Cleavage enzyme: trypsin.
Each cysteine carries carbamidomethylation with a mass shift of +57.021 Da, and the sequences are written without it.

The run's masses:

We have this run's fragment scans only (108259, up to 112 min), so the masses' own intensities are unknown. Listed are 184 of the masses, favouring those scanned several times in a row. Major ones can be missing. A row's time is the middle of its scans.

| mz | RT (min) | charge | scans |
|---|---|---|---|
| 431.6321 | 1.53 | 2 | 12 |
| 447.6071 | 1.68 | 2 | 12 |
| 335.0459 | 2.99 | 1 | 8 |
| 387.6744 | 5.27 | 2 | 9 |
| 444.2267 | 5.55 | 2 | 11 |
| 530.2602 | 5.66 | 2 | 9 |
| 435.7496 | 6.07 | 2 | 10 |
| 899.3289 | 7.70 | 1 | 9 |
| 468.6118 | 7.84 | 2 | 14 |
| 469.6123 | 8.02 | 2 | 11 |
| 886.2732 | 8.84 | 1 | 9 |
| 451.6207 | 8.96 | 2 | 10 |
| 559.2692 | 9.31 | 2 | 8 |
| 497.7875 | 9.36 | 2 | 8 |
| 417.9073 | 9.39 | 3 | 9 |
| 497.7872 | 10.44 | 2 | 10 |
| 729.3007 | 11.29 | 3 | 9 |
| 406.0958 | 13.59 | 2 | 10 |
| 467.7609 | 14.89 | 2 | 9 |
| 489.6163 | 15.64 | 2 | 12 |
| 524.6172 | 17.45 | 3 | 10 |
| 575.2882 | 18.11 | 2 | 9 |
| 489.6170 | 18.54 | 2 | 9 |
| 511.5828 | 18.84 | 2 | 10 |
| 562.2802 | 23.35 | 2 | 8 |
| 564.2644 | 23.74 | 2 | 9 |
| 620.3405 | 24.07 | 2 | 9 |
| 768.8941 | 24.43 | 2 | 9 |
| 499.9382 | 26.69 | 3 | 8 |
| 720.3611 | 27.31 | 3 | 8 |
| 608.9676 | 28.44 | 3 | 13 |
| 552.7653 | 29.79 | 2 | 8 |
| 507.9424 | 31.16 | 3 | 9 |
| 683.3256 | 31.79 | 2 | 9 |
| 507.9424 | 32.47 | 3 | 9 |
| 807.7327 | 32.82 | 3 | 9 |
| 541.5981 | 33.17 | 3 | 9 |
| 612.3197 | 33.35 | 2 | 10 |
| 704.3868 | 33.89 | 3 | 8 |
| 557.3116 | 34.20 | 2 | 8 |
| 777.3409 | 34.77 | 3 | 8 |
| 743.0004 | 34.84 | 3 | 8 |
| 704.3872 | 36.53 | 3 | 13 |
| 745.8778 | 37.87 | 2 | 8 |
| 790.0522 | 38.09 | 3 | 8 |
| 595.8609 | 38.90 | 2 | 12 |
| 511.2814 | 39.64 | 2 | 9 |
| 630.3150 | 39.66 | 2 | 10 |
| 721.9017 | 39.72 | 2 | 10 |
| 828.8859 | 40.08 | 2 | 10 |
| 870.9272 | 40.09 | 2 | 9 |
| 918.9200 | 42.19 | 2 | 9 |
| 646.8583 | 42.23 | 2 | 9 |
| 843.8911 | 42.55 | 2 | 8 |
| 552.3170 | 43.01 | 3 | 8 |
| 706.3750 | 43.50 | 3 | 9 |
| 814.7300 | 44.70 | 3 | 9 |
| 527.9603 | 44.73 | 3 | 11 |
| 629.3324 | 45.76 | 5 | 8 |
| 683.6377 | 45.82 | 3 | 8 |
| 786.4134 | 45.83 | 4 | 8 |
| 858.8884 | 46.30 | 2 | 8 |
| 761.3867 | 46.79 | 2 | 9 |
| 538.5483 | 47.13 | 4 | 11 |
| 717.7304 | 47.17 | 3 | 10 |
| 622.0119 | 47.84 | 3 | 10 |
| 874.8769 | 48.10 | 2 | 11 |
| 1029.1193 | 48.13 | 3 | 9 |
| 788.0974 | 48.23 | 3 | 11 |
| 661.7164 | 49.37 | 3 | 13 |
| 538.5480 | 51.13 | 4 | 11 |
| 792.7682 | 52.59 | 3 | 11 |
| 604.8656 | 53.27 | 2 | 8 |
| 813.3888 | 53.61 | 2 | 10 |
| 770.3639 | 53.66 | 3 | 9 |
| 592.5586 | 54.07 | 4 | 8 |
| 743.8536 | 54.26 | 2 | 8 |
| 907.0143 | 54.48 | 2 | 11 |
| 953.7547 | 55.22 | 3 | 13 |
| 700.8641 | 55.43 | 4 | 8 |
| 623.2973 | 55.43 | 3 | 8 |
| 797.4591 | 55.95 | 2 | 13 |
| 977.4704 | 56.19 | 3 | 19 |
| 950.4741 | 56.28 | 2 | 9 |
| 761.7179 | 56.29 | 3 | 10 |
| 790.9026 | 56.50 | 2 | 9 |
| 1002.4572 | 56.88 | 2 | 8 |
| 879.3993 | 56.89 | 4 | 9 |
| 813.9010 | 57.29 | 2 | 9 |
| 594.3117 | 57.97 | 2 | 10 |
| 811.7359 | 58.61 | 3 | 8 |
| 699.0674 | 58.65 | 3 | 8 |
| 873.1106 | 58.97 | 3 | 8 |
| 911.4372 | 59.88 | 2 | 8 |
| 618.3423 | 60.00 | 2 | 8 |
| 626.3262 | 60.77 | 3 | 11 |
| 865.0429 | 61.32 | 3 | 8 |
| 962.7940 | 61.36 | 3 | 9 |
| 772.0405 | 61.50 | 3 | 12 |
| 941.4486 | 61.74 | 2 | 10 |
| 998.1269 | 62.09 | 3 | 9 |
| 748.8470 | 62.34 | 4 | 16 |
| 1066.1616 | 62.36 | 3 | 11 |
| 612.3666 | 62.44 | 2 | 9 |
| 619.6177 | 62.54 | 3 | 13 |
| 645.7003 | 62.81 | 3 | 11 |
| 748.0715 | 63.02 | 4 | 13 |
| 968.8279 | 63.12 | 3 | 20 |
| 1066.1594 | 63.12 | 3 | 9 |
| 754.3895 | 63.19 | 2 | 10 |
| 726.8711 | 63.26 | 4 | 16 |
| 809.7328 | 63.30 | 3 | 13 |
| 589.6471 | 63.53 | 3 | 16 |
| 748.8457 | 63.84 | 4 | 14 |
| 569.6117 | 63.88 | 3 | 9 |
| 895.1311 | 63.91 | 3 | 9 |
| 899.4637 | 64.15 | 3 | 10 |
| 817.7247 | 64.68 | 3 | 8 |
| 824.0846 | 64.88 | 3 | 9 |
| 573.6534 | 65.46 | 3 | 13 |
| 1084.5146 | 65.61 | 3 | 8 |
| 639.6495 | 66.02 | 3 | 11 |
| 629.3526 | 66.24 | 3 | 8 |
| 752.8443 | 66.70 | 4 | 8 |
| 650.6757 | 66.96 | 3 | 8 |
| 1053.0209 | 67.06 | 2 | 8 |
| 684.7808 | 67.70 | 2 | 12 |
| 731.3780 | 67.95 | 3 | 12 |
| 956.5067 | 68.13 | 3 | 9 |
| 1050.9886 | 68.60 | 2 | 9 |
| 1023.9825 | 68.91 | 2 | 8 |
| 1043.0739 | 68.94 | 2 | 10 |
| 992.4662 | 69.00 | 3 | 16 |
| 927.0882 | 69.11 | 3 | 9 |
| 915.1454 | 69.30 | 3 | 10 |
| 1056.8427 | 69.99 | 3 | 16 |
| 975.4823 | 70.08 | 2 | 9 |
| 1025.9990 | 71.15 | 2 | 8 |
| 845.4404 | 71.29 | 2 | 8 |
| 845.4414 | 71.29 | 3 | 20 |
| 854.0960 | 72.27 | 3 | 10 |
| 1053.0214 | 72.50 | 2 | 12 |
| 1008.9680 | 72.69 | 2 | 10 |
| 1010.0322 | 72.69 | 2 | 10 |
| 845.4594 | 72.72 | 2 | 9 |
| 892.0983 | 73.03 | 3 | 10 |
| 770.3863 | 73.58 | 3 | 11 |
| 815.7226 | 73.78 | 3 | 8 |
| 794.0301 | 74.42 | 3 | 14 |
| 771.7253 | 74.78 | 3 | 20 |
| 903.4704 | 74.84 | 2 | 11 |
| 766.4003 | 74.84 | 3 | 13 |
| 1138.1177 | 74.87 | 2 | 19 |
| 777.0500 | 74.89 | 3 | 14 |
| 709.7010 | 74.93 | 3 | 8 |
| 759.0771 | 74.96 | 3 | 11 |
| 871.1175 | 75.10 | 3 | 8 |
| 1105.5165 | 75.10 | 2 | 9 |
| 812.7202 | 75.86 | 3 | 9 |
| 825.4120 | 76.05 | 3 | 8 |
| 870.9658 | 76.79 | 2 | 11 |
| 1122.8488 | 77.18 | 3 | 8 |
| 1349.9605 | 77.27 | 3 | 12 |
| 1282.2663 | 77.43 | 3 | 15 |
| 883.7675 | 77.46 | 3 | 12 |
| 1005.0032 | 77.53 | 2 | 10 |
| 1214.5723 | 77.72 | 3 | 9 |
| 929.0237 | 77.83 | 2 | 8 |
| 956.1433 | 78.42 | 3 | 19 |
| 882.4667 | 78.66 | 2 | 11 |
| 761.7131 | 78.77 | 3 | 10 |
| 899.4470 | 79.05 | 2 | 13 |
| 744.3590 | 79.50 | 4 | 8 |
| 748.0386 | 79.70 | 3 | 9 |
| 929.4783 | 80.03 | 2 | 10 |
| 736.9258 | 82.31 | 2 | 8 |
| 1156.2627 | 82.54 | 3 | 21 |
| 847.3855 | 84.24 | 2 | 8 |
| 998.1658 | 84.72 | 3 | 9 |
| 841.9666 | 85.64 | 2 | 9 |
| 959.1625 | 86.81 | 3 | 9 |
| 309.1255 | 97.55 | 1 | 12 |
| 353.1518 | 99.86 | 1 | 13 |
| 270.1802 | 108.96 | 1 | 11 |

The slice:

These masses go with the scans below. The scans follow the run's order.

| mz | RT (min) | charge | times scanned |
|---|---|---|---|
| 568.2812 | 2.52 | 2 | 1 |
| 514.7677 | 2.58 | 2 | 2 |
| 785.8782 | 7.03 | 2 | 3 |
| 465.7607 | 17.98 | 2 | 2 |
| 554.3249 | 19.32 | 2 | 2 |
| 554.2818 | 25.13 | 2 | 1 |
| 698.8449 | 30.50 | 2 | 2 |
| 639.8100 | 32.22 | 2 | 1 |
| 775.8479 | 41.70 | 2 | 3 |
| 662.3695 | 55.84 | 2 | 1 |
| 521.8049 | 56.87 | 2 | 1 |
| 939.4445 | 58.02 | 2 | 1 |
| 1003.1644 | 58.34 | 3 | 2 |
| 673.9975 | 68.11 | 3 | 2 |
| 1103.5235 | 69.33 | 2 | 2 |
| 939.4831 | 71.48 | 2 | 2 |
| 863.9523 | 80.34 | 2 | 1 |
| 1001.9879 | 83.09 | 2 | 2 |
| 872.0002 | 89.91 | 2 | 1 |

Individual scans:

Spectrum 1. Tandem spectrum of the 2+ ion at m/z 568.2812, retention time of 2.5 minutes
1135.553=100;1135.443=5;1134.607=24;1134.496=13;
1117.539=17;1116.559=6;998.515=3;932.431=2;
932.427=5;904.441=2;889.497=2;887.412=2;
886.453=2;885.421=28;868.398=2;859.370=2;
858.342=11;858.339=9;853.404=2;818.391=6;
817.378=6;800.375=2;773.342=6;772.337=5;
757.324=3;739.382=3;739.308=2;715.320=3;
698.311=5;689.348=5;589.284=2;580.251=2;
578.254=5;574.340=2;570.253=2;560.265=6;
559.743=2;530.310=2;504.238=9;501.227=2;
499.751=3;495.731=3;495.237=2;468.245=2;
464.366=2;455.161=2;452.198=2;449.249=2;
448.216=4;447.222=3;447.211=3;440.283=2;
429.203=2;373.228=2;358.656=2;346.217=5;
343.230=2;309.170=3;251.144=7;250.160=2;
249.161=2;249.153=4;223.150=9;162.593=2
Rank 1: HILGHMENGK (confidence 50%) or HIIGHMENGK (confidence 50%)
Annotated peaks, assuming the first:
1135.553=100 ?;1135.443=5 ?;1134.607=24 ?;1134.496=13 ?;
1117.539=17 ?;1116.559=6 ?;998.515=3 y_9;932.431=2 b_8;
932.427=5 ?;904.441=2 a_8;889.497=2 ?;887.412=2 ?;
886.453=2 ?;885.421=28 y_8;868.398=2 y_8-NH3;859.370=2 ?;
858.342=11 ?;858.339=9 ?;853.404=2 ?;818.391=6 b_7;
817.378=6 ?;800.375=2 b_7-H2O;773.342=6 ?;772.337=5 y_7;
757.324=3 ?;739.382=3 ?;739.308=2 ?;715.320=3 y_6;
698.311=5 ?;689.348=5 b_6;589.284=2 ?;580.251=2 ?;
578.254=5 y_5;574.340=2 ?;570.253=2 ?;560.265=6 ?;
559.743=2 ?;530.310=2 ?;504.238=9 ?;501.227=2 ?;
499.751=3 y_9²⁺;495.731=3 ?;495.237=2 b_9²⁺;468.245=2 ?;
464.366=2 ?;455.161=2 ?;452.198=2 ?;449.249=2 ?;
448.216=4 ?;447.222=3 y_4;447.211=3 ?;440.283=2 ?;
429.203=2 y_4-H2O;373.228=2 ?;358.656=2 ?;346.217=5 b_3-H2O;
343.230=2 ?;309.170=3 ?;251.144=7 ?;250.160=2 ?;
249.161=2 ?;249.153=4 ?;223.150=9 ?;162.593=2 ?

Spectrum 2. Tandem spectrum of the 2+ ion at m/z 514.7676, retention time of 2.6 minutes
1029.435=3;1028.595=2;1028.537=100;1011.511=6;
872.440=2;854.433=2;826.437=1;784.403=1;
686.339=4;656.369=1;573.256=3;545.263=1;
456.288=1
Rank 1: RSEAELPAR (confidence 90%)
Annotated peaks:
1029.435=3 ?;1028.595=2 ?;1028.537=100 precursor;1011.511=6 ?;
872.440=2 y_8;854.433=2 b_8;826.437=1 a_8;784.403=1 ?;
686.339=4 b_6;656.369=1 y_6;573.256=3 b_5;545.263=1 a_5;
456.288=1 y_4

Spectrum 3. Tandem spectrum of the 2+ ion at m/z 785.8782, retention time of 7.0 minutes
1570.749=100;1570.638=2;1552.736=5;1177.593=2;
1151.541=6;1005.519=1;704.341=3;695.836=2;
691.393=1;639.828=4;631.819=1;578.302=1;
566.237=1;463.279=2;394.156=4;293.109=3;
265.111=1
Rank 1: YETATGEQLDSTKK (confidence 90%)
Annotated peaks:
1570.749=100 precursor;1570.638=2 ?;1552.736=5 ?;1177.593=2 y_11;
1151.541=6 ?;1005.519=1 y_9;704.341=3 y_13²⁺;695.836=2 y_13-NH3²⁺;
691.393=1 y_6;639.828=4 y_12²⁺;631.819=1 ?;578.302=1 y_5;
566.237=1 b_5;463.279=2 y_4;394.156=4 b_3;293.109=3 b_2;
265.111=1 a_2

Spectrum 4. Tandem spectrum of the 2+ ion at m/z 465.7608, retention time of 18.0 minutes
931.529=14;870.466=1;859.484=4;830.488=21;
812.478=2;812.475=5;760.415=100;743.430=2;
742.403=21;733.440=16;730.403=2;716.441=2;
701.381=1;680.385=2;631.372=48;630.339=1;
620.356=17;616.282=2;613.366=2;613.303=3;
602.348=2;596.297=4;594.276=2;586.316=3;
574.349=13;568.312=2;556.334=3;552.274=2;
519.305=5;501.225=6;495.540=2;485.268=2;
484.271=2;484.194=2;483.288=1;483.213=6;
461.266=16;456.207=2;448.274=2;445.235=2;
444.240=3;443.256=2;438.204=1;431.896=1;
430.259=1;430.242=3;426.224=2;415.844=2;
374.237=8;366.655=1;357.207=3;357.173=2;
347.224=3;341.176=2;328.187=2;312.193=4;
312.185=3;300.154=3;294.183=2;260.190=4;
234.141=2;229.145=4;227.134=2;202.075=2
Rank 1: AVEGLSNLK (confidence 95%)
Annotated peaks:
931.529=14 ?;870.466=1 ?;859.484=4 y_8;830.488=21 ?;
812.478=2 ?;812.475=5 ?;760.415=100 y_7;743.430=2 ?;
742.403=21 y_7-H2O;733.440=16 ?;730.403=2 ?;716.441=2 ?;
701.381=1 ?;680.385=2 ?;631.372=48 y_6;630.339=1 ?;
620.356=17 ?;616.282=2 ?;613.366=2 y_6-H2O;613.303=3 ?;
602.348=2 ?;596.297=4 ?;594.276=2 ?;586.316=3 ?;
574.349=13 y_5;568.312=2 ?;556.334=3 y_5-H2O;552.274=2 ?;
519.305=5 ?;501.225=6 ?;495.540=2 ?;485.268=2 ?;
484.271=2 ?;484.194=2 ?;483.288=1 ?;483.213=6 ?;
461.266=16 y_4;456.207=2 ?;448.274=2 ?;445.235=2 ?;
444.240=3 y_4-NH3;443.256=2 y_4-H2O;438.204=1 ?;431.896=1 ?;
430.259=1 ?;430.242=3 y_8²⁺;426.224=2 ?;415.844=2 ?;
374.237=8 y_3;366.655=1 ?;357.207=3 y_3-NH3;357.173=2 b_4;
347.224=3 ?;341.176=2 ?;328.187=2 ?;312.193=4 ?;
312.185=3 ?;300.154=3 b_3;294.183=2 ?;260.190=4 y_2;
234.141=2 ?;229.145=4 ?;227.134=2 ?;202.075=2 ?
Further peaks fit a co-eluting peptide: TPLTATLSK (2+), giving y_2 234.141, y_3 347.224, y_4 448.274, b_5 484.271, y_5 519.305, y_6 620.356, y_7 733.440, y_8 830.488

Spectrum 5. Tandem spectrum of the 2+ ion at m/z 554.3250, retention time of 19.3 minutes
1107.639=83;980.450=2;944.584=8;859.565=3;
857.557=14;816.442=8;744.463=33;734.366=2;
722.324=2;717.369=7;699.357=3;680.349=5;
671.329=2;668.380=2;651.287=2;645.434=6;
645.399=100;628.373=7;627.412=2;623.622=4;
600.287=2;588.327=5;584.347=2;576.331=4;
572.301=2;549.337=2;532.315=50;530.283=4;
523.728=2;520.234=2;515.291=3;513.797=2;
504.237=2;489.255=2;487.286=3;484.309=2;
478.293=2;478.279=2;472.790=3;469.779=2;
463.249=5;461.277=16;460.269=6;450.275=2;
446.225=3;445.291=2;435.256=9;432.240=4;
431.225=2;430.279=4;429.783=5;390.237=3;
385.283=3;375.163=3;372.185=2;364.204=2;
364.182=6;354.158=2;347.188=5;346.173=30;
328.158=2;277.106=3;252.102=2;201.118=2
Rank 1: YSLVLAASKR (confidence 99%)
Annotated peaks:
1107.639=83 precursor;980.450=2 ?;944.584=8 y_9;859.565=3 ?;
857.557=14 ?;816.442=8 ?;744.463=33 y_7;734.366=2 ?;
722.324=2 ?;717.369=7 ?;699.357=3 ?;680.349=5 ?;
671.329=2 ?;668.380=2 ?;651.287=2 ?;645.434=6 ?;
645.399=100 y_6;628.373=7 y_6-NH3;627.412=2 ?;623.622=4 ?;
600.287=2 ?;588.327=5 ?;584.347=2 ?;576.331=4 b_5;
572.301=2 ?;549.337=2 ?;532.315=50 y_5;530.283=4 ?;
523.728=2 ?;520.234=2 ?;515.291=3 y_5-NH3;513.797=2 ?;
504.237=2 ?;489.255=2 ?;487.286=3 ?;484.309=2 ?;
478.293=2 ?;478.279=2 ?;472.790=3 y_9²⁺;469.779=2 ?;
463.249=5 b_4;461.277=16 y_4;460.269=6 ?;450.275=2 ?;
446.225=3 ?;445.291=2 ?;435.256=9 a_4;432.240=4 ?;
431.225=2 ?;430.279=4 ?;429.783=5 ?;390.237=3 y_3;
385.283=3 ?;375.163=3 ?;372.185=2 ?;364.204=2 ?;
364.182=6 b_3;354.158=2 ?;347.188=5 ?;346.173=30 b_3-H2O;
328.158=2 ?;277.106=3 ?;252.102=2 ?;201.118=2 ?

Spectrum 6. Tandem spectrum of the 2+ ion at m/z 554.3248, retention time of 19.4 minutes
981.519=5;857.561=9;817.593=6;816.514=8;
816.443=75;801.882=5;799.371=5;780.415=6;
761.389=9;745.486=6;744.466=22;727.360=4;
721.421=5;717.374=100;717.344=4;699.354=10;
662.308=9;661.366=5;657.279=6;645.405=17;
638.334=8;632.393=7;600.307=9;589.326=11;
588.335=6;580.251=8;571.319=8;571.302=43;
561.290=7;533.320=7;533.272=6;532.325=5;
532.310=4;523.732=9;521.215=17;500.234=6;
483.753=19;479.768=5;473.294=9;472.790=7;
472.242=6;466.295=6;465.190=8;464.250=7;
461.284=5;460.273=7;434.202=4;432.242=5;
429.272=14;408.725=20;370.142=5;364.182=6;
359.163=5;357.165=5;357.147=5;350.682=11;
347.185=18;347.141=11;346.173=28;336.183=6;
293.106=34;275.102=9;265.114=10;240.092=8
Same precursor as scan 5 and at about the same time. The peaks in common include that scan's b_3, y_4, y_5, y_6, y_7 and y_9²⁺.
Rank 1: YSLVLAASKR (confidence 90%)
Annotated peaks:
981.519=5 ?;857.561=9 y_8;817.593=6 ?;816.514=8 ?;
816.443=75 ?;801.882=5 ?;799.371=5 ?;780.415=6 ?;
761.389=9 ?;745.486=6 ?;744.466=22 y_7;727.360=4 ?;
721.421=5 ?;717.374=100 ?;717.344=4 ?;699.354=10 ?;
662.308=9 ?;661.366=5 ?;657.279=6 ?;645.405=17 y_6;
638.334=8 ?;632.393=7 ?;600.307=9 ?;589.326=11 ?;
588.335=6 ?;580.251=8 ?;571.319=8 ?;571.302=43 ?;
561.290=7 ?;533.320=7 ?;533.272=6 ?;532.325=5 y_5;
532.310=4 ?;523.732=9 ?;521.215=17 ?;500.234=6 ?;
483.753=19 ?;479.768=5 ?;473.294=9 ?;472.790=7 y_9²⁺;
472.242=6 ?;466.295=6 ?;465.190=8 ?;464.250=7 ?;
461.284=5 y_4;460.273=7 ?;434.202=4 ?;432.242=5 ?;
429.272=14 ?;408.725=20 ?;370.142=5 ?;364.182=6 b_3;
359.163=5 ?;357.165=5 ?;357.147=5 ?;350.682=11 ?;
347.185=18 ?;347.141=11 ?;346.173=28 b_3-H2O;336.183=6 ?;
293.106=34 ?;275.102=9 ?;265.114=10 ?;240.092=8 ?

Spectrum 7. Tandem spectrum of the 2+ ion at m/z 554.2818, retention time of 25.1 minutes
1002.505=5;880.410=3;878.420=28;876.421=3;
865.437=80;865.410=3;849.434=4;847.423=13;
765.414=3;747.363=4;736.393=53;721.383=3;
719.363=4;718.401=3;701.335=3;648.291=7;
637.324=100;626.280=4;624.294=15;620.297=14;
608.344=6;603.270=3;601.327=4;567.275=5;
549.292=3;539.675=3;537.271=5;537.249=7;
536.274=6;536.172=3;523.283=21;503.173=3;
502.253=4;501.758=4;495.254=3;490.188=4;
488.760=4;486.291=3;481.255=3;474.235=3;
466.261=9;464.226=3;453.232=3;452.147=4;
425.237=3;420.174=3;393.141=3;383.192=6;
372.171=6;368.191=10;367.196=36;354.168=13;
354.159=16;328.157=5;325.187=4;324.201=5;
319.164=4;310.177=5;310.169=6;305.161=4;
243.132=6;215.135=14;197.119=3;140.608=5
Rank 1: ELEVNGVGYK (confidence 99%)
Annotated peaks:
1002.505=5 ?;880.410=3 ?;878.420=28 ?;876.421=3 ?;
865.437=80 y_8;865.410=3 ?;849.434=4 ?;847.423=13 y_8-H2O;
765.414=3 ?;747.363=4 ?;736.393=53 y_7;721.383=3 ?;
719.363=4 y_7-NH3;718.401=3 ?;701.335=3 ?;648.291=7 ?;
637.324=100 y_6;626.280=4 ?;624.294=15 b_6-H2O;620.297=14 y_6-NH3;
608.344=6 ?;603.270=3 ?;601.327=4 ?;567.275=5 b_5-H2O;
549.292=3 ?;539.675=3 ?;537.271=5 ?;537.249=7 ?;
536.274=6 ?;536.172=3 ?;523.283=21 y_5;503.173=3 ?;
502.253=4 ?;501.758=4 ?;495.254=3 ?;490.188=4 ?;
488.760=4 ?;486.291=3 ?;481.255=3 y_9-NH3²⁺;474.235=3 ?;
466.261=9 y_4;464.226=3 ?;453.232=3 b_4-H2O;452.147=4 ?;
425.237=3 ?;420.174=3 ?;393.141=3 ?;383.192=6 ?;
372.171=6 b_3;368.191=10 ?;367.196=36 y_3;354.168=13 b_3-H2O;
354.159=16 ?;328.157=5 internal-NGVG;325.187=4 ?;324.201=5 ?;
319.164=4 y_6²⁺;310.177=5 y_2;310.169=6 ?;305.161=4 ?;
243.132=6 b_2;215.135=14 a_2;197.119=3 ?;140.608=5 ?

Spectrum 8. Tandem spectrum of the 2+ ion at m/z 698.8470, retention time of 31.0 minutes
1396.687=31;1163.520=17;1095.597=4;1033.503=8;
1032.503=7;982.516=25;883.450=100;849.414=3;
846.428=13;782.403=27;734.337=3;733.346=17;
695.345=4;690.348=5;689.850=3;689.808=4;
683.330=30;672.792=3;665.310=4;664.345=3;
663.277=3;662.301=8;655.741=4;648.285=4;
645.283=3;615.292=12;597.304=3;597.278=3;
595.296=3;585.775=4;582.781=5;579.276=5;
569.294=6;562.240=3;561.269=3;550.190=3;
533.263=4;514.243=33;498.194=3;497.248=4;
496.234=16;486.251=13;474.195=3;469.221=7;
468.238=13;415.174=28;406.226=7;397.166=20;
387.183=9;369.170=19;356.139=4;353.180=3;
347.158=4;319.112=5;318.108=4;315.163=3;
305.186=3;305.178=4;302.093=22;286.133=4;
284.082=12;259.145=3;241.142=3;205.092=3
Rank 1: EGDLVTVNYTGTK (confidence 99%)
Annotated peaks:
1396.687=31 precursor;1163.520=17 ?;1095.597=4 y_10;1033.503=8 ?;
1032.503=7 ?;982.516=25 y_9;883.450=100 y_8;849.414=3 ?;
846.428=13 ?;782.403=27 y_7;734.337=3 ?;733.346=17 ?;
695.345=4 ?;690.348=5 precursor-NH3²⁺;689.850=3 precursor-H2O²⁺;689.808=4 ?;
683.330=30 y_6;672.792=3 ?;665.310=4 y_6-H2O;664.345=3 ?;
663.277=3 ?;662.301=8 ?;655.741=4 ?;648.285=4 ?;
645.283=3 ?;615.292=12 b_6;597.304=3 y_11-NH3²⁺;597.278=3 b_6-H2O;
595.296=3 ?;585.775=4 ?;582.781=5 ?;579.276=5 ?;
569.294=6 y_5;562.240=3 ?;561.269=3 ?;550.190=3 ?;
533.263=4 ?;514.243=33 b_5;498.194=3 ?;497.248=4 ?;
496.234=16 b_5-H2O;486.251=13 a_5;474.195=3 ?;469.221=7 ?;
468.238=13 ?;415.174=28 b_4;406.226=7 y_4;397.166=20 b_4-H2O;
387.183=9 a_4;369.170=19 ?;356.139=4 ?;353.180=3 ?;
347.158=4 ?;319.112=5 ?;318.108=4 ?;315.163=3 internal-TVN;
305.186=3 ?;305.178=4 y_3;302.093=22 b_3;286.133=4 ?;
284.082=12 b_3-H2O;259.145=3 ?;241.142=3 ?;205.092=3 ?

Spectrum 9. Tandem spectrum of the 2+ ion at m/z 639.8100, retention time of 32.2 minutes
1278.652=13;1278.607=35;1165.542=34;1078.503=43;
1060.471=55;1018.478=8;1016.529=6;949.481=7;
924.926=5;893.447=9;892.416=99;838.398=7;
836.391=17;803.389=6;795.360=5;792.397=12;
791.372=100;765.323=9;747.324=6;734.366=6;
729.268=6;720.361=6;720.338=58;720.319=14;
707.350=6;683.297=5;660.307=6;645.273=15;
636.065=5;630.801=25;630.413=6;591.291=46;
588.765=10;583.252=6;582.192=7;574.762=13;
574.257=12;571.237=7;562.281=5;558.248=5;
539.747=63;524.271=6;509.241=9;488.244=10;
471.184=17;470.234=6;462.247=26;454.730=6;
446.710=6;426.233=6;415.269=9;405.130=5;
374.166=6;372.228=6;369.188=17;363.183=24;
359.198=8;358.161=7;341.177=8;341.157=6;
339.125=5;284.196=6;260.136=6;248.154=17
Rank 1: LSWTAEEVDTK (confidence 99%)
Annotated peaks:
1278.652=13 ?;1278.607=35 precursor;1165.542=34 y_10;1078.503=43 y_9;
1060.471=55 y_9-H2O;1018.478=8 ?;1016.529=6 ?;949.481=7 ?;
924.926=5 ?;893.447=9 ?;892.416=99 y_8;838.398=7 ?;
836.391=17 ?;803.389=6 ?;795.360=5 ?;792.397=12 ?;
791.372=100 y_7;765.323=9 ?;747.324=6 ?;734.366=6 ?;
729.268=6 ?;720.361=6 ?;720.338=58 y_6;720.319=14 ?;
707.350=6 ?;683.297=5 ?;660.307=6 ?;645.273=15 ?;
636.065=5 ?;630.801=25 precursor-H2O²⁺;630.413=6 ?;591.291=46 y_5;
588.765=10 ?;583.252=6 ?;582.192=7 ?;574.762=13 y_10-NH3²⁺;
574.257=12 y_10-H2O²⁺;571.237=7 ?;562.281=5 ?;558.248=5 ?;
539.747=63 y_9²⁺;524.271=6 ?;509.241=9 ?;488.244=10 b_4;
471.184=17 ?;470.234=6 b_4-H2O;462.247=26 y_4;454.730=6 ?;
446.710=6 y_8²⁺;426.233=6 ?;415.269=9 ?;405.130=5 ?;
374.166=6 ?;372.228=6 ?;369.188=17 b_3-H2O;363.183=24 y_3;
359.198=8 a_3;358.161=7 ?;341.177=8 ?;341.157=6 ?;
339.125=5 ?;284.196=6 ?;260.136=6 ?;248.154=17 y_2

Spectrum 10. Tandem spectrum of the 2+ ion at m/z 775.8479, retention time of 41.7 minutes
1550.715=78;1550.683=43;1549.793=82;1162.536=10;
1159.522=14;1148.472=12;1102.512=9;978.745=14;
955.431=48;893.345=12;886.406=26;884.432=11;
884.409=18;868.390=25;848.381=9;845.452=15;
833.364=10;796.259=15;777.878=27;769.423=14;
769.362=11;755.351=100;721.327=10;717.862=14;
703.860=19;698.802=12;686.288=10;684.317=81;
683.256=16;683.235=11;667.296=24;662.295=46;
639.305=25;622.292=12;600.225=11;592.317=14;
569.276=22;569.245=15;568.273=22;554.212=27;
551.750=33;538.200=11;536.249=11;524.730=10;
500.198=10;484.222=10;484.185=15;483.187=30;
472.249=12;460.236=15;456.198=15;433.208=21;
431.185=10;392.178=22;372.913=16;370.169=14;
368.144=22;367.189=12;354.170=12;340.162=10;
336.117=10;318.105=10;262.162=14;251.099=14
Rank 1: IDYGFAEADTTYGK (confidence 90%)
Annotated peaks:
1550.715=78 ?;1550.683=43 precursor;1549.793=82 ?;1162.536=10 ?;
1159.522=14 y_11;1148.472=12 ?;1102.512=9 y_10;978.745=14 ?;
955.431=48 y_9;893.345=12 ?;886.406=26 ?;884.432=11 ?;
884.409=18 y_8;868.390=25 ?;848.381=9 ?;845.452=15 ?;
833.364=10 ?;796.259=15 ?;777.878=27 ?;769.423=14 ?;
769.362=11 ?;755.351=100 y_7;721.327=10 ?;717.862=14 ?;
703.860=19 ?;698.802=12 ?;686.288=10 ?;684.317=81 y_6;
683.256=16 ?;683.235=11 ?;667.296=24 b_6;662.295=46 ?;
639.305=25 ?;622.292=12 ?;600.225=11 ?;592.317=14 ?;
569.276=22 ?;569.245=15 ?;568.273=22 ?;554.212=27 ?;
551.750=33 y_10²⁺;538.200=11 ?;536.249=11 ?;524.730=10 ?;
500.198=10 ?;484.222=10 ?;484.185=15 ?;483.187=30 internal-DYGF;
472.249=12 ?;460.236=15 ?;456.198=15 ?;433.208=21 ?;
431.185=10 b_4-H2O;392.178=22 b_3;372.913=16 ?;370.169=14 ?;
368.144=22 ?;367.189=12 y_3;354.170=12 ?;340.162=10 ?;
336.117=10 internal-DYG;318.105=10 ?;262.162=14 ?;251.099=14 ?

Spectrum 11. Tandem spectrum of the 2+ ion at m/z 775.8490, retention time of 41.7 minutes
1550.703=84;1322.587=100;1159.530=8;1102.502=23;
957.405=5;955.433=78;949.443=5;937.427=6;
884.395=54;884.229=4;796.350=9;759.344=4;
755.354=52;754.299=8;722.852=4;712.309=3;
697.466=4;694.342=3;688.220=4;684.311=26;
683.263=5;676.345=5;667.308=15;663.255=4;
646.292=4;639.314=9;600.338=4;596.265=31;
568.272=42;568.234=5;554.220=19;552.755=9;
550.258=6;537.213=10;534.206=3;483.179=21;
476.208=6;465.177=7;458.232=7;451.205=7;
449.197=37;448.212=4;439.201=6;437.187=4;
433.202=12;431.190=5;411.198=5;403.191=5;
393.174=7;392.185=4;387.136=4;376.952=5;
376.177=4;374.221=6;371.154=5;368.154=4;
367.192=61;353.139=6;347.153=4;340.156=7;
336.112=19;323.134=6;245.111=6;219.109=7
The same precursor as scan 10 and at about the same time. Recurring here: that scan's b_6, y_3, y_6, y_7, y_8, y_9, y_10 and y_11.
Rank 1: IDYGFAEADTTYGK (confidence 99%)
Annotated peaks:
1550.703=84 precursor;1322.587=100 y_12;1159.530=8 y_11;1102.502=23 y_10;
957.405=5 ?;955.433=78 y_9;949.443=5 ?;937.427=6 y_9-H2O;
884.395=54 y_8;884.229=4 ?;796.350=9 b_7;759.344=4 ?;
755.354=52 y_7;754.299=8 ?;722.852=4 ?;712.309=3 ?;
697.466=4 ?;694.342=3 ?;688.220=4 ?;684.311=26 y_6;
683.263=5 ?;676.345=5 ?;667.308=15 b_6;663.255=4 ?;
646.292=4 ?;639.314=9 a_6;600.338=4 ?;596.265=31 b_5;
568.272=42 a_5;568.234=5 ?;554.220=19 ?;552.755=9 ?;
550.258=6 ?;537.213=10 ?;534.206=3 ?;483.179=21 ?;
476.208=6 ?;465.177=7 ?;458.232=7 ?;451.205=7 ?;
449.197=37 b_4;448.212=4 ?;439.201=6 ?;437.187=4 ?;
433.202=12 ?;431.190=5 b_4-H2O;411.198=5 ?;403.191=5 ?;
393.174=7 ?;392.185=4 b_3;387.136=4 ?;376.952=5 ?;
376.177=4 ?;374.221=6 ?;371.154=5 ?;368.154=4 ?;
367.192=61 y_3;353.139=6 ?;347.153=4 ?;340.156=7 ?;
336.112=19 ?;323.134=6 ?;245.111=6 ?;219.109=7 ?

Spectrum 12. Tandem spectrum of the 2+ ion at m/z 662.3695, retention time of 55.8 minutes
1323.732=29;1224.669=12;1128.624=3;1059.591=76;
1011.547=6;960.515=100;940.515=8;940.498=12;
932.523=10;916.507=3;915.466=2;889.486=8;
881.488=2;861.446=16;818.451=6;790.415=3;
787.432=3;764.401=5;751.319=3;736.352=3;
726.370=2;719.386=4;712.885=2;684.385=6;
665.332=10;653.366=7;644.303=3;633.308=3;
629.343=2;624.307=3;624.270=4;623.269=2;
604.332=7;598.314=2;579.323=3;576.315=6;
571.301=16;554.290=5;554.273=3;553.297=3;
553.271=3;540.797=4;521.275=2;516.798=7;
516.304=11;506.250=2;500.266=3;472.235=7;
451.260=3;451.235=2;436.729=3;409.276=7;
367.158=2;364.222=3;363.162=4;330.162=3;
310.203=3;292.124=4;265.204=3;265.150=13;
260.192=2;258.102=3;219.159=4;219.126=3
Rank 1: VPVLNGHTAAVFV (confidence 99%)
Annotated peaks:
1323.732=29 precursor;1224.669=12 y_12;1128.624=3 ?;1059.591=76 b_11;
1011.547=6 ?;960.515=100 b_10;940.515=8 ?;940.498=12 ?;
932.523=10 a_10;916.507=3 ?;915.466=2 y_9;889.486=8 b_9;
881.488=2 ?;861.446=16 ?;818.451=6 b_8;790.415=3 ?;
787.432=3 ?;764.401=5 ?;751.319=3 ?;736.352=3 ?;
726.370=2 ?;719.386=4 ?;712.885=2 ?;684.385=6 ?;
665.332=10 ?;653.366=7 precursor-H2O²⁺;644.303=3 ?;633.308=3 ?;
629.343=2 ?;624.307=3 ?;624.270=4 ?;623.269=2 ?;
604.332=7 ?;598.314=2 ?;579.323=3 ?;576.315=6 ?;
571.301=16 ?;554.290=5 ?;554.273=3 ?;553.297=3 ?;
553.271=3 ?;540.797=4 ?;521.275=2 ?;516.798=7 ?;
516.304=11 ?;506.250=2 ?;500.266=3 ?;472.235=7 ?;
451.260=3 ?;451.235=2 ?;436.729=3 b_9-NH3²⁺;409.276=7 b_4;
367.158=2 ?;364.222=3 y_3;363.162=4 ?;330.162=3 ?;
310.203=3 ?;292.124=4 ?;265.204=3 ?;265.150=13 ?;
260.192=2 ?;258.102=3 ?;219.159=4 ?;219.126=3 ?

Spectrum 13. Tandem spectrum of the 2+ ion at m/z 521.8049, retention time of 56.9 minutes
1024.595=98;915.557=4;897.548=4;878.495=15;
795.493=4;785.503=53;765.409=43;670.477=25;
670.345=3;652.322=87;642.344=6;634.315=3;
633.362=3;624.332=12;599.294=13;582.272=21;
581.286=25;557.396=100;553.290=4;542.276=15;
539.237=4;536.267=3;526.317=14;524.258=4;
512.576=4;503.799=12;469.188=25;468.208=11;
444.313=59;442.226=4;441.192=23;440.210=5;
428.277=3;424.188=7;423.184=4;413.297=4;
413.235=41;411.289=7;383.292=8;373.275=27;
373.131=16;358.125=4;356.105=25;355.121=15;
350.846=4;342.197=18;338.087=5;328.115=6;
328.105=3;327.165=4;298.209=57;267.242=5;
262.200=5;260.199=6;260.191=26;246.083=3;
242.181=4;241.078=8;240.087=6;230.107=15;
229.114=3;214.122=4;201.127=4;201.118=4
Rank 1: QEDILAIIK (confidence 99%)
Annotated peaks:
1024.595=98 ?;915.557=4 ?;897.548=4 ?;878.495=15 b_8-H2O;
795.493=4 ?;785.503=53 y_7;765.409=43 b_7-H2O;670.477=25 y_6;
670.345=3 ?;652.322=87 b_6-H2O;642.344=6 ?;634.315=3 ?;
633.362=3 ?;624.332=12 ?;599.294=13 b_5;582.272=21 b_5-NH3;
581.286=25 b_5-H2O;557.396=100 y_5;553.290=4 ?;542.276=15 ?;
539.237=4 ?;536.267=3 ?;526.317=14 ?;524.258=4 ?;
512.576=4 ?;503.799=12 ?;469.188=25 b_4-NH3;468.208=11 b_4-H2O;
444.313=59 y_4;442.226=4 ?;441.192=23 ?;440.210=5 ?;
428.277=3 ?;424.188=7 ?;423.184=4 ?;413.297=4 ?;
413.235=41 internal-DILA;411.289=7 internal-ILAI;383.292=8 ?;373.275=27 y_3;
373.131=16 b_3;358.125=4 ?;356.105=25 b_3-NH3;355.121=15 b_3-H2O;
350.846=4 ?;342.197=18 internal-DIL;338.087=5 ?;328.115=6 ?;
328.105=3 ?;327.165=4 ?;298.209=57 internal-ILA;267.242=5 ?;
262.200=5 ?;260.199=6 ?;260.191=26 y_2;246.083=3 ?;
242.181=4 y_2-H2O;241.078=8 b_2-NH3;240.087=6 ?;230.107=15 a_2;
229.114=3 internal-DI;214.122=4 ?;201.127=4 ?;201.118=4 ?

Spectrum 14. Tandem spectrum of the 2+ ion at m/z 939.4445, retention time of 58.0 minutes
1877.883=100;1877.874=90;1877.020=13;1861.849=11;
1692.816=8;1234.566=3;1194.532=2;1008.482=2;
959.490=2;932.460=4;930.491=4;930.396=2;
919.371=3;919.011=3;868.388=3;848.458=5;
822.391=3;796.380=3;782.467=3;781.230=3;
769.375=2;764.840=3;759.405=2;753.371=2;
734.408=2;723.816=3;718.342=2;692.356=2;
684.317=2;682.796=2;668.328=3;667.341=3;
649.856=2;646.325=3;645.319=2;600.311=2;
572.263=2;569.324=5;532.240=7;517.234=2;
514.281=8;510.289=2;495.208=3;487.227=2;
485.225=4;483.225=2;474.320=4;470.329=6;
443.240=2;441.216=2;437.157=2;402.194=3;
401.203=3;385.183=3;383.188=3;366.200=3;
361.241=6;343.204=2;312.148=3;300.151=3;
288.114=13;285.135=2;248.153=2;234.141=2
Rank 1: ADTILMNCAECEPLLK (confidence 90%)
Annotated peaks:
1877.883=100 ?;1877.874=90 ?;1877.020=13 ?;1861.849=11 ?;
1692.816=8 ?;1234.566=3 ?;1194.532=2 ?;1008.482=2 ?;
959.490=2 y_8;932.460=4 ?;930.491=4 ?;930.396=2 ?;
919.371=3 ?;919.011=3 ?;868.388=3 ?;848.458=5 ?;
822.391=3 ?;796.380=3 ?;782.467=3 ?;781.230=3 ?;
769.375=2 ?;764.840=3 ?;759.405=2 y_6;753.371=2 ?;
734.408=2 ?;723.816=3 ?;718.342=2 ?;692.356=2 ?;
684.317=2 ?;682.796=2 y_11²⁺;668.328=3 ?;667.341=3 ?;
649.856=2 ?;646.325=3 ?;645.319=2 b_6;600.311=2 ?;
572.263=2 ?;569.324=5 ?;532.240=7 ?;517.234=2 ?;
514.281=8 b_5;510.289=2 ?;495.208=3 ?;487.227=2 ?;
485.225=4 ?;483.225=2 ?;474.320=4 ?;470.329=6 y_4;
443.240=2 ?;441.216=2 ?;437.157=2 ?;402.194=3 ?;
401.203=3 b_4;385.183=3 ?;383.188=3 b_4-H2O;366.200=3 ?;
361.241=6 ?;343.204=2 ?;312.148=3 ?;300.151=3 ?;
288.114=13 b_3;285.135=2 ?;248.153=2 ?;234.141=2 ?

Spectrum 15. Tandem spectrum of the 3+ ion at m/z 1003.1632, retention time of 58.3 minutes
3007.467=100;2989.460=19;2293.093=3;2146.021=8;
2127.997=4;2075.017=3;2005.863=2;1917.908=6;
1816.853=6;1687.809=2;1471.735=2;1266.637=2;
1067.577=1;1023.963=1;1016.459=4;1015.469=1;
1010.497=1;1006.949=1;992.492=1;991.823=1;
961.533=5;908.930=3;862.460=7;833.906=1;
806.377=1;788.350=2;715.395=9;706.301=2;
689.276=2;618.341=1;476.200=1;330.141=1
Rank 1: QFAETEVKPLAQETDETEVFPAETVAK (confidence 90%)
Annotated peaks:
3007.467=100 precursor;2989.460=19 ?;2293.093=3 b_20;2146.021=8 b_19;
2127.997=4 b_19-H2O;2075.017=3 y_19;2005.863=2 ?;1917.908=6 b_17;
1816.853=6 b_16;1687.809=2 b_15;1471.735=2 b_13;1266.637=2 y_23²⁺;
1067.577=1 ?;1023.963=1 b_18²⁺;1016.459=4 ?;1015.469=1 b_18-NH3²⁺;
1010.497=1 ?;1006.949=1 ?;992.492=1 ?;991.823=1 ?;
961.533=5 y_9;908.930=3 b_16²⁺;862.460=7 y_8;833.906=1 ?;
806.377=1 ?;788.350=2 b_7-NH3;715.395=9 y_7;706.301=2 b_6;
689.276=2 b_6-NH3;618.341=1 y_6;476.200=1 ?;330.141=1 b_3-NH3

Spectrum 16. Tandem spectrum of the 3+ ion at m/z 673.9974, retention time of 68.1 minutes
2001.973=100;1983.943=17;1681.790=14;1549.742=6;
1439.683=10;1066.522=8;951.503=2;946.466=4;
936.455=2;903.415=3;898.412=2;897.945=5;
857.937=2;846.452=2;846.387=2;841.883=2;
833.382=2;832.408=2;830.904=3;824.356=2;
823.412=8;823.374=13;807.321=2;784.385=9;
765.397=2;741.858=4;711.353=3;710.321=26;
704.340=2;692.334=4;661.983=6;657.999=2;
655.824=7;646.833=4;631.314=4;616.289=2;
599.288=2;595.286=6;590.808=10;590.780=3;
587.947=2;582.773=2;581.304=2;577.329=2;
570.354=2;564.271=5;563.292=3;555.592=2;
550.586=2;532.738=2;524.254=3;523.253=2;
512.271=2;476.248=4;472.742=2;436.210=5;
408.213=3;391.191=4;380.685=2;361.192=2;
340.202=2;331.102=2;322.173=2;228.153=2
Rank 1: QPLNQEMLDKIDAYWR (confidence 99%)
Annotated peaks:
2001.973=100 ?;1983.943=17 ?;1681.790=14 y_13;1549.742=6 y_12-H2O;
1439.683=10 y_11;1066.522=8 y_8;951.503=2 y_7;946.466=4 y_15²⁺;
936.455=2 b_8-H2O;903.415=3 ?;898.412=2 ?;897.945=5 y_14²⁺;
857.937=2 ?;846.452=2 ?;846.387=2 ?;841.883=2 ?;
833.382=2 ?;832.408=2 y_13-H2O²⁺;830.904=3 ?;824.356=2 b_7-NH3;
823.412=8 y_6;823.374=13 b_7-H2O;807.321=2 ?;784.385=9 y_12²⁺;
765.397=2 ?;741.858=4 ?;711.353=3 y_11-H2O²⁺;710.321=26 y_5;
704.340=2 b_12-H2O²⁺;692.334=4 b_6-H2O;661.983=6 ?;657.999=2 ?;
655.824=7 y_10²⁺;646.833=4 b_11-H2O²⁺;631.314=4 y_15³⁺;616.289=2 ?;
599.288=2 b_10²⁺;595.286=6 y_4;590.808=10 ?;590.780=3 b_10-NH3²⁺;
587.947=2 ?;582.773=2 ?;581.304=2 b_5;577.329=2 ?;
570.354=2 ?;564.271=5 b_5-NH3;563.292=3 b_5-H2O;555.592=2 ?;
550.586=2 ?;532.738=2 ?;524.254=3 y_3;523.253=2 ?;
512.271=2 ?;476.248=4 y_7²⁺;472.742=2 ?;436.210=5 b_4-NH3;
408.213=3 ?;391.191=4 ?;380.685=2 ?;361.192=2 y_2;
340.202=2 ?;331.102=2 ?;322.173=2 b_3-NH3;228.153=2 ?

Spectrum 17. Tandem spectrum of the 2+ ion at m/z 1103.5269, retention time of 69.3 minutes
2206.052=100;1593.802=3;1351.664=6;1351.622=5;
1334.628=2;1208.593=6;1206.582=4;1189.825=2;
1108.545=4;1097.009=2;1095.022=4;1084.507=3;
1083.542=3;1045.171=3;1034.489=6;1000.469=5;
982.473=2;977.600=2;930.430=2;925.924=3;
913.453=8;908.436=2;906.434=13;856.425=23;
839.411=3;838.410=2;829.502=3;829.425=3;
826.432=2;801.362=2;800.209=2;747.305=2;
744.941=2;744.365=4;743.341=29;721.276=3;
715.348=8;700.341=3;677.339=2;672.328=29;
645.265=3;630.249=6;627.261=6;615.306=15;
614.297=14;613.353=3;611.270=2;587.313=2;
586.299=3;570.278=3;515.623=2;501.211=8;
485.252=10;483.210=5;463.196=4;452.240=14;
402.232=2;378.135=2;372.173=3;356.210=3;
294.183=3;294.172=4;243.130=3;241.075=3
Rank 1: LEIEEELGSTAQYAGYSAFK (confidence 99%)
Annotated peaks:
2206.052=100 precursor;1593.802=3 ?;1351.664=6 ?;1351.622=5 ?;
1334.628=2 ?;1208.593=6 ?;1206.582=4 y_11;1189.825=2 ?;
1108.545=4 ?;1097.009=2 ?;1095.022=4 precursor-NH3²⁺;1084.507=3 ?;
1083.542=3 b_10-H2O;1045.171=3 ?;1034.489=6 y_9;1000.469=5 b_9;
982.473=2 y_18²⁺;977.600=2 ?;930.430=2 ?;925.924=3 y_17²⁺;
913.453=8 b_8;908.436=2 ?;906.434=13 y_8;856.425=23 b_7;
839.411=3 ?;838.410=2 b_7-H2O;829.502=3 ?;829.425=3 ?;
826.432=2 ?;801.362=2 ?;800.209=2 ?;747.305=2 ?;
744.941=2 ?;744.365=4 ?;743.341=29 b_6;721.276=3 ?;
715.348=8 a_6;700.341=3 ?;677.339=2 ?;672.328=29 y_6;
645.265=3 ?;630.249=6 ?;627.261=6 ?;615.306=15 y_5;
614.297=14 b_5;613.353=3 ?;611.270=2 ?;587.313=2 ?;
586.299=3 ?;570.278=3 ?;515.623=2 ?;501.211=8 ?;
485.252=10 b_4;483.210=5 ?;463.196=4 ?;452.240=14 y_4;
402.232=2 ?;378.135=2 ?;372.173=3 internal-EIE;356.210=3 b_3;
294.183=3 y_2;294.172=4 ?;243.130=3 b_2;241.075=3 ?

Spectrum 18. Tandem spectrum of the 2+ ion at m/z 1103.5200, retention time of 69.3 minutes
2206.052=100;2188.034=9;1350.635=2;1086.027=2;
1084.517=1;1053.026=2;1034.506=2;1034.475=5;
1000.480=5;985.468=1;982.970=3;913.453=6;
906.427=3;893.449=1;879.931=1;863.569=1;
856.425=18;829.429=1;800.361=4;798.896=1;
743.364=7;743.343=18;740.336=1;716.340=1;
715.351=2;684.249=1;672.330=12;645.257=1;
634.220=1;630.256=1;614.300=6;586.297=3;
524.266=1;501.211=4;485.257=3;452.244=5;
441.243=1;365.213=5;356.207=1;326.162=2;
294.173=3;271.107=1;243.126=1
The same precursor as scan 17 and at about the same time. The peaks in common include that scan's b_6, b_7, b_8, b_9, y_4, y_6, y_8 and y_9.
Rank 1: LEIEEELGSTAQYAGYSAFK (confidence 99%)
Annotated peaks:
2206.052=100 precursor;2188.034=9 ?;1350.635=2 y_13;1086.027=2 ?;
1084.517=1 ?;1053.026=2 ?;1034.506=2 y_9;1034.475=5 ?;
1000.480=5 b_9;985.468=1 ?;982.970=3 ?;913.453=6 b_8;
906.427=3 y_8;893.449=1 ?;879.931=1 ?;863.569=1 ?;
856.425=18 b_7;829.429=1 ?;800.361=4 ?;798.896=1 ?;
743.364=7 y_7;743.343=18 b_6;740.336=1 ?;716.340=1 ?;
715.351=2 a_6;684.249=1 ?;672.330=12 y_6;645.257=1 ?;
634.220=1 ?;630.256=1 ?;614.300=6 b_5;586.297=3 ?;
524.266=1 ?;501.211=4 ?;485.257=3 b_4;452.244=5 y_4;
441.243=1 ?;365.213=5 y_3;356.207=1 ?;326.162=2 ?;
294.173=3 ?;271.107=1 ?;243.126=1 ?

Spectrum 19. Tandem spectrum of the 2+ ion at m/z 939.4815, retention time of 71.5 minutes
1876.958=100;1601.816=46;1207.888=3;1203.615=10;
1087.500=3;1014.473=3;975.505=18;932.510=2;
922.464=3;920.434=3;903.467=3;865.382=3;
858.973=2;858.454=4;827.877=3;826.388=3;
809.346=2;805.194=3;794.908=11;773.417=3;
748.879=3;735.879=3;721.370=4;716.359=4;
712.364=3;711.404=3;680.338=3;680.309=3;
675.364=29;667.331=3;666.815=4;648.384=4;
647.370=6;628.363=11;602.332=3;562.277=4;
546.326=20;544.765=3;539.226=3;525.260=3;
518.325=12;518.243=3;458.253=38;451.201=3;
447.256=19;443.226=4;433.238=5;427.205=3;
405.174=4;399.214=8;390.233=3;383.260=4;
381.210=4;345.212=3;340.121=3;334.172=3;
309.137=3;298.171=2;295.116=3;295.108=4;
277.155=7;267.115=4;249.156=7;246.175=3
Rank 1: YIIGVEPMPYSGIPDVK (confidence 99%)
Annotated peaks:
1876.958=100 ?;1601.816=46 y_15;1207.888=3 ?;1203.615=10 y_11;
1087.500=3 ?;1014.473=3 ?;975.505=18 y_9;932.510=2 ?;
922.464=3 ?;920.434=3 ?;903.467=3 b_8;865.382=3 ?;
858.973=2 ?;858.454=4 ?;827.877=3 ?;826.388=3 ?;
809.346=2 ?;805.194=3 ?;794.908=11 ?;773.417=3 ?;
748.879=3 ?;735.879=3 y_14-H2O²⁺;721.370=4 ?;716.359=4 y_13²⁺;
712.364=3 ?;711.404=3 ?;680.338=3 ?;680.309=3 ?;
675.364=29 b_6;667.331=3 ?;666.815=4 y_12²⁺;648.384=4 ?;
647.370=6 a_6;628.363=11 y_6;602.332=3 ?;562.277=4 ?;
546.326=20 b_5;544.765=3 y_10-H2O²⁺;539.226=3 ?;525.260=3 ?;
518.325=12 ?;518.243=3 ?;458.253=38 y_4;451.201=3 ?;
447.256=19 b_4;443.226=4 ?;433.238=5 ?;427.205=3 ?;
405.174=4 internal-PYSG;399.214=8 ?;390.233=3 b_3;383.260=4 ?;
381.210=4 ?;345.212=3 ?;340.121=3 ?;334.172=3 ?;
309.137=3 ?;298.171=2 ?;295.116=3 ?;295.108=4 ?;
277.155=7 b_2;267.115=4 ?;249.156=7 a_2;246.175=3 ?

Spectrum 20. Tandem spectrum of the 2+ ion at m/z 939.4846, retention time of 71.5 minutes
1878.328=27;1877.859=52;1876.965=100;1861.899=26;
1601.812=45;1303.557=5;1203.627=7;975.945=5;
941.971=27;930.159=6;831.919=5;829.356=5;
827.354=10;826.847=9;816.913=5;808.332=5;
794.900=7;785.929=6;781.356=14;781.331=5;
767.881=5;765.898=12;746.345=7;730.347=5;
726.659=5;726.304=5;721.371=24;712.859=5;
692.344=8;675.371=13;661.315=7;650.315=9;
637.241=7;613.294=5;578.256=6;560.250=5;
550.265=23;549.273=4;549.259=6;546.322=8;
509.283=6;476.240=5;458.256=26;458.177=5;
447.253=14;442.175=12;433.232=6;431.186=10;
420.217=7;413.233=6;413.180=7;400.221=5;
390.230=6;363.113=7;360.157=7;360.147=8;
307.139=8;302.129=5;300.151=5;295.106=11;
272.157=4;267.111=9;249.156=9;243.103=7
The same precursor as scan 19 and at about the same time. Shared peaks include that scan's b_3, b_4, b_5, b_6, y_4, y_11 and y_15.
Rank 1: YIIGVEPMPYSGIPDVK (confidence 90%)
Annotated peaks:
1878.328=27 ?;1877.859=52 ?;1876.965=100 ?;1861.899=26 ?;
1601.812=45 y_15;1303.557=5 ?;1203.627=7 y_11;975.945=5 ?;
941.971=27 ?;930.159=6 ?;831.919=5 ?;829.356=5 ?;
827.354=10 ?;826.847=9 ?;816.913=5 ?;808.332=5 ?;
794.900=7 ?;785.929=6 ?;781.356=14 ?;781.331=5 ?;
767.881=5 ?;765.898=12 ?;746.345=7 ?;730.347=5 ?;
726.659=5 ?;726.304=5 ?;721.371=24 ?;712.859=5 ?;
692.344=8 ?;675.371=13 b_6;661.315=7 ?;650.315=9 ?;
637.241=7 ?;613.294=5 ?;578.256=6 ?;560.250=5 ?;
550.265=23 ?;549.273=4 ?;549.259=6 ?;546.322=8 b_5;
509.283=6 ?;476.240=5 ?;458.256=26 y_4;458.177=5 ?;
447.253=14 b_4;442.175=12 ?;433.232=6 ?;431.186=10 ?;
420.217=7 ?;413.233=6 ?;413.180=7 ?;400.221=5 ?;
390.230=6 b_3;363.113=7 ?;360.157=7 ?;360.147=8 ?;
307.139=8 ?;302.129=5 ?;300.151=5 ?;295.106=11 ?;
272.157=4 ?;267.111=9 ?;249.156=9 a_2;243.103=7 ?

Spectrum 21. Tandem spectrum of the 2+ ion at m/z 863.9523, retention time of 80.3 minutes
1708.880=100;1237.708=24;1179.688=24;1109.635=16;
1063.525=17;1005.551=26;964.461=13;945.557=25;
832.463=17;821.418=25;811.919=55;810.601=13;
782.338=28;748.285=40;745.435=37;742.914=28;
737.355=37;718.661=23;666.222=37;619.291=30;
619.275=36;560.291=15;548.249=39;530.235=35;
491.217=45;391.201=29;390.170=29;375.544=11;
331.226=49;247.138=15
Rank 1: NQFTGAYLSVVESLAK (confidence 99%)
Annotated peaks:
1708.880=100 ?;1237.708=24 ?;1179.688=24 ?;1109.635=16 ?;
1063.525=17 b_10-H2O;1005.551=26 ?;964.461=13 b_9-H2O;945.557=25 y_9;
832.463=17 y_8;821.418=25 ?;811.919=55 ?;810.601=13 ?;
782.338=28 b_7;748.285=40 ?;745.435=37 y_7;742.914=28 y_14²⁺;
737.355=37 ?;718.661=23 ?;666.222=37 ?;619.291=30 b_6;
619.275=36 ?;560.291=15 ?;548.249=39 b_5;530.235=35 b_5-H2O;
491.217=45 b_4;391.201=29 ?;390.170=29 b_3;375.544=11 ?;
331.226=49 y_3;247.138=15 ?

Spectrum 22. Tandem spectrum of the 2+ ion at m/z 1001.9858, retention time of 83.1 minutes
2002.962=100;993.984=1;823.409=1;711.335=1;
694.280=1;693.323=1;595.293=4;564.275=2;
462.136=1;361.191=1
Rank 1: (-17.03)-QPLNQEMLDKIDAYWR (confidence 90%)
Annotated peaks:
2002.962=100 precursor;993.984=1 ?;823.409=1 y_6;711.335=1 y_11-H2O²⁺;
694.280=1 ?;693.323=1 b_6;595.293=4 y_4;564.275=2 b_5;
462.136=1 ?;361.191=1 ?

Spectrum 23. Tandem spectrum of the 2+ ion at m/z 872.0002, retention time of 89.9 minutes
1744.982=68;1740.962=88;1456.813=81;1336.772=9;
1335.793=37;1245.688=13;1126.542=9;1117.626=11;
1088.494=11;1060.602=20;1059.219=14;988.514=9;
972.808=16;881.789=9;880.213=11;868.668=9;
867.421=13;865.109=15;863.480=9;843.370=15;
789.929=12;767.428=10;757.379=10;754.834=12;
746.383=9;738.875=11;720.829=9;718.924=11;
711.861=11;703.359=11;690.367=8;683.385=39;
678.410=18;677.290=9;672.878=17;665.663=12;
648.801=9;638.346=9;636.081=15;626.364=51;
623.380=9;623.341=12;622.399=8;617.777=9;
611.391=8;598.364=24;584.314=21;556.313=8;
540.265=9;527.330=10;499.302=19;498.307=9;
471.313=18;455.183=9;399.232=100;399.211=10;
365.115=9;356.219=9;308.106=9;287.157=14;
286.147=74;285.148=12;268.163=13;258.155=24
Rank 1: VWLVGAGPGDIGLFTLK (confidence 90%)
Annotated peaks:
1744.982=68 ?;1740.962=88 ?;1456.813=81 ?;1336.772=9 ?;
1335.793=37 ?;1245.688=13 y_13;1126.542=9 ?;1117.626=11 y_11;
1088.494=11 ?;1060.602=20 y_10;1059.219=14 ?;988.514=9 ?;
972.808=16 ?;881.789=9 ?;880.213=11 ?;868.668=9 ?;
867.421=13 ?;865.109=15 ?;863.480=9 precursor-NH3²⁺;843.370=15 ?;
789.929=12 ?;767.428=10 ?;757.379=10 ?;754.834=12 ?;
746.383=9 ?;738.875=11 ?;720.829=9 ?;718.924=11 ?;
711.861=11 ?;703.359=11 ?;690.367=8 ?;683.385=39 b_7;
678.410=18 y_6;677.290=9 ?;672.878=17 y_14²⁺;665.663=12 ?;
648.801=9 ?;638.346=9 ?;636.081=15 ?;626.364=51 b_6;
623.380=9 ?;623.341=12 y_13²⁺;622.399=8 ?;617.777=9 ?;
611.391=8 ?;598.364=24 ?;584.314=21 ?;556.313=8 ?;
540.265=9 ?;527.330=10 ?;499.302=19 ?;498.307=9 b_4;
471.313=18 ?;455.183=9 ?;399.232=100 b_3;399.211=10 ?;
365.115=9 ?;356.219=9 ?;308.106=9 ?;287.157=14 ?;
286.147=74 ?;285.148=12 ?;268.163=13 ?;258.155=24 a_2

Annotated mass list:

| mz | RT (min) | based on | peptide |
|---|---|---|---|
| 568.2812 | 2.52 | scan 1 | HILGHMENGK (I or L uncertain) |
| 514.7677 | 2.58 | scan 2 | RSEAELPAR |
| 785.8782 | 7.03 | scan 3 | YETATGEQLDSTKK |
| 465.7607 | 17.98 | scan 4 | AVEGLSNLK |
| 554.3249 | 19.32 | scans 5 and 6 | YSLVLAASKR |
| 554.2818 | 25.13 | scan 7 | ELEVNGVGYK |
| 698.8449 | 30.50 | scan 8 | EGDLVTVNYTGTK |
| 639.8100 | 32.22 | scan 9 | LSWTAEEVDTK |
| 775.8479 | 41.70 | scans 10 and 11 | IDYGFAEADTTYGK |
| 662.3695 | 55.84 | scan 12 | VPVLNGHTAAVFV |
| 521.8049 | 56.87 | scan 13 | QEDILAIIK |
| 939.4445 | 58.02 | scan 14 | ADTILMNCAECEPLLK |
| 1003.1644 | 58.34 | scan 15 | QFAETEVKPLAQETDETEVFPAETVAK |
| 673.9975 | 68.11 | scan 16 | QPLNQEMLDKIDAYWR |
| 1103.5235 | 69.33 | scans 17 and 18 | LEIEEELGSTAQYAGYSAFK |
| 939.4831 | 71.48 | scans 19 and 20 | YIIGVEPMPYSGIPDVK |
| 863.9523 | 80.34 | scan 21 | NQFTGAYLSVVESLAK |
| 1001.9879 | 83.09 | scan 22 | (-17.03)-QPLNQEMLDKIDAYWR |
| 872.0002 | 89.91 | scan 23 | VWLVGAGPGDIGLFTLK |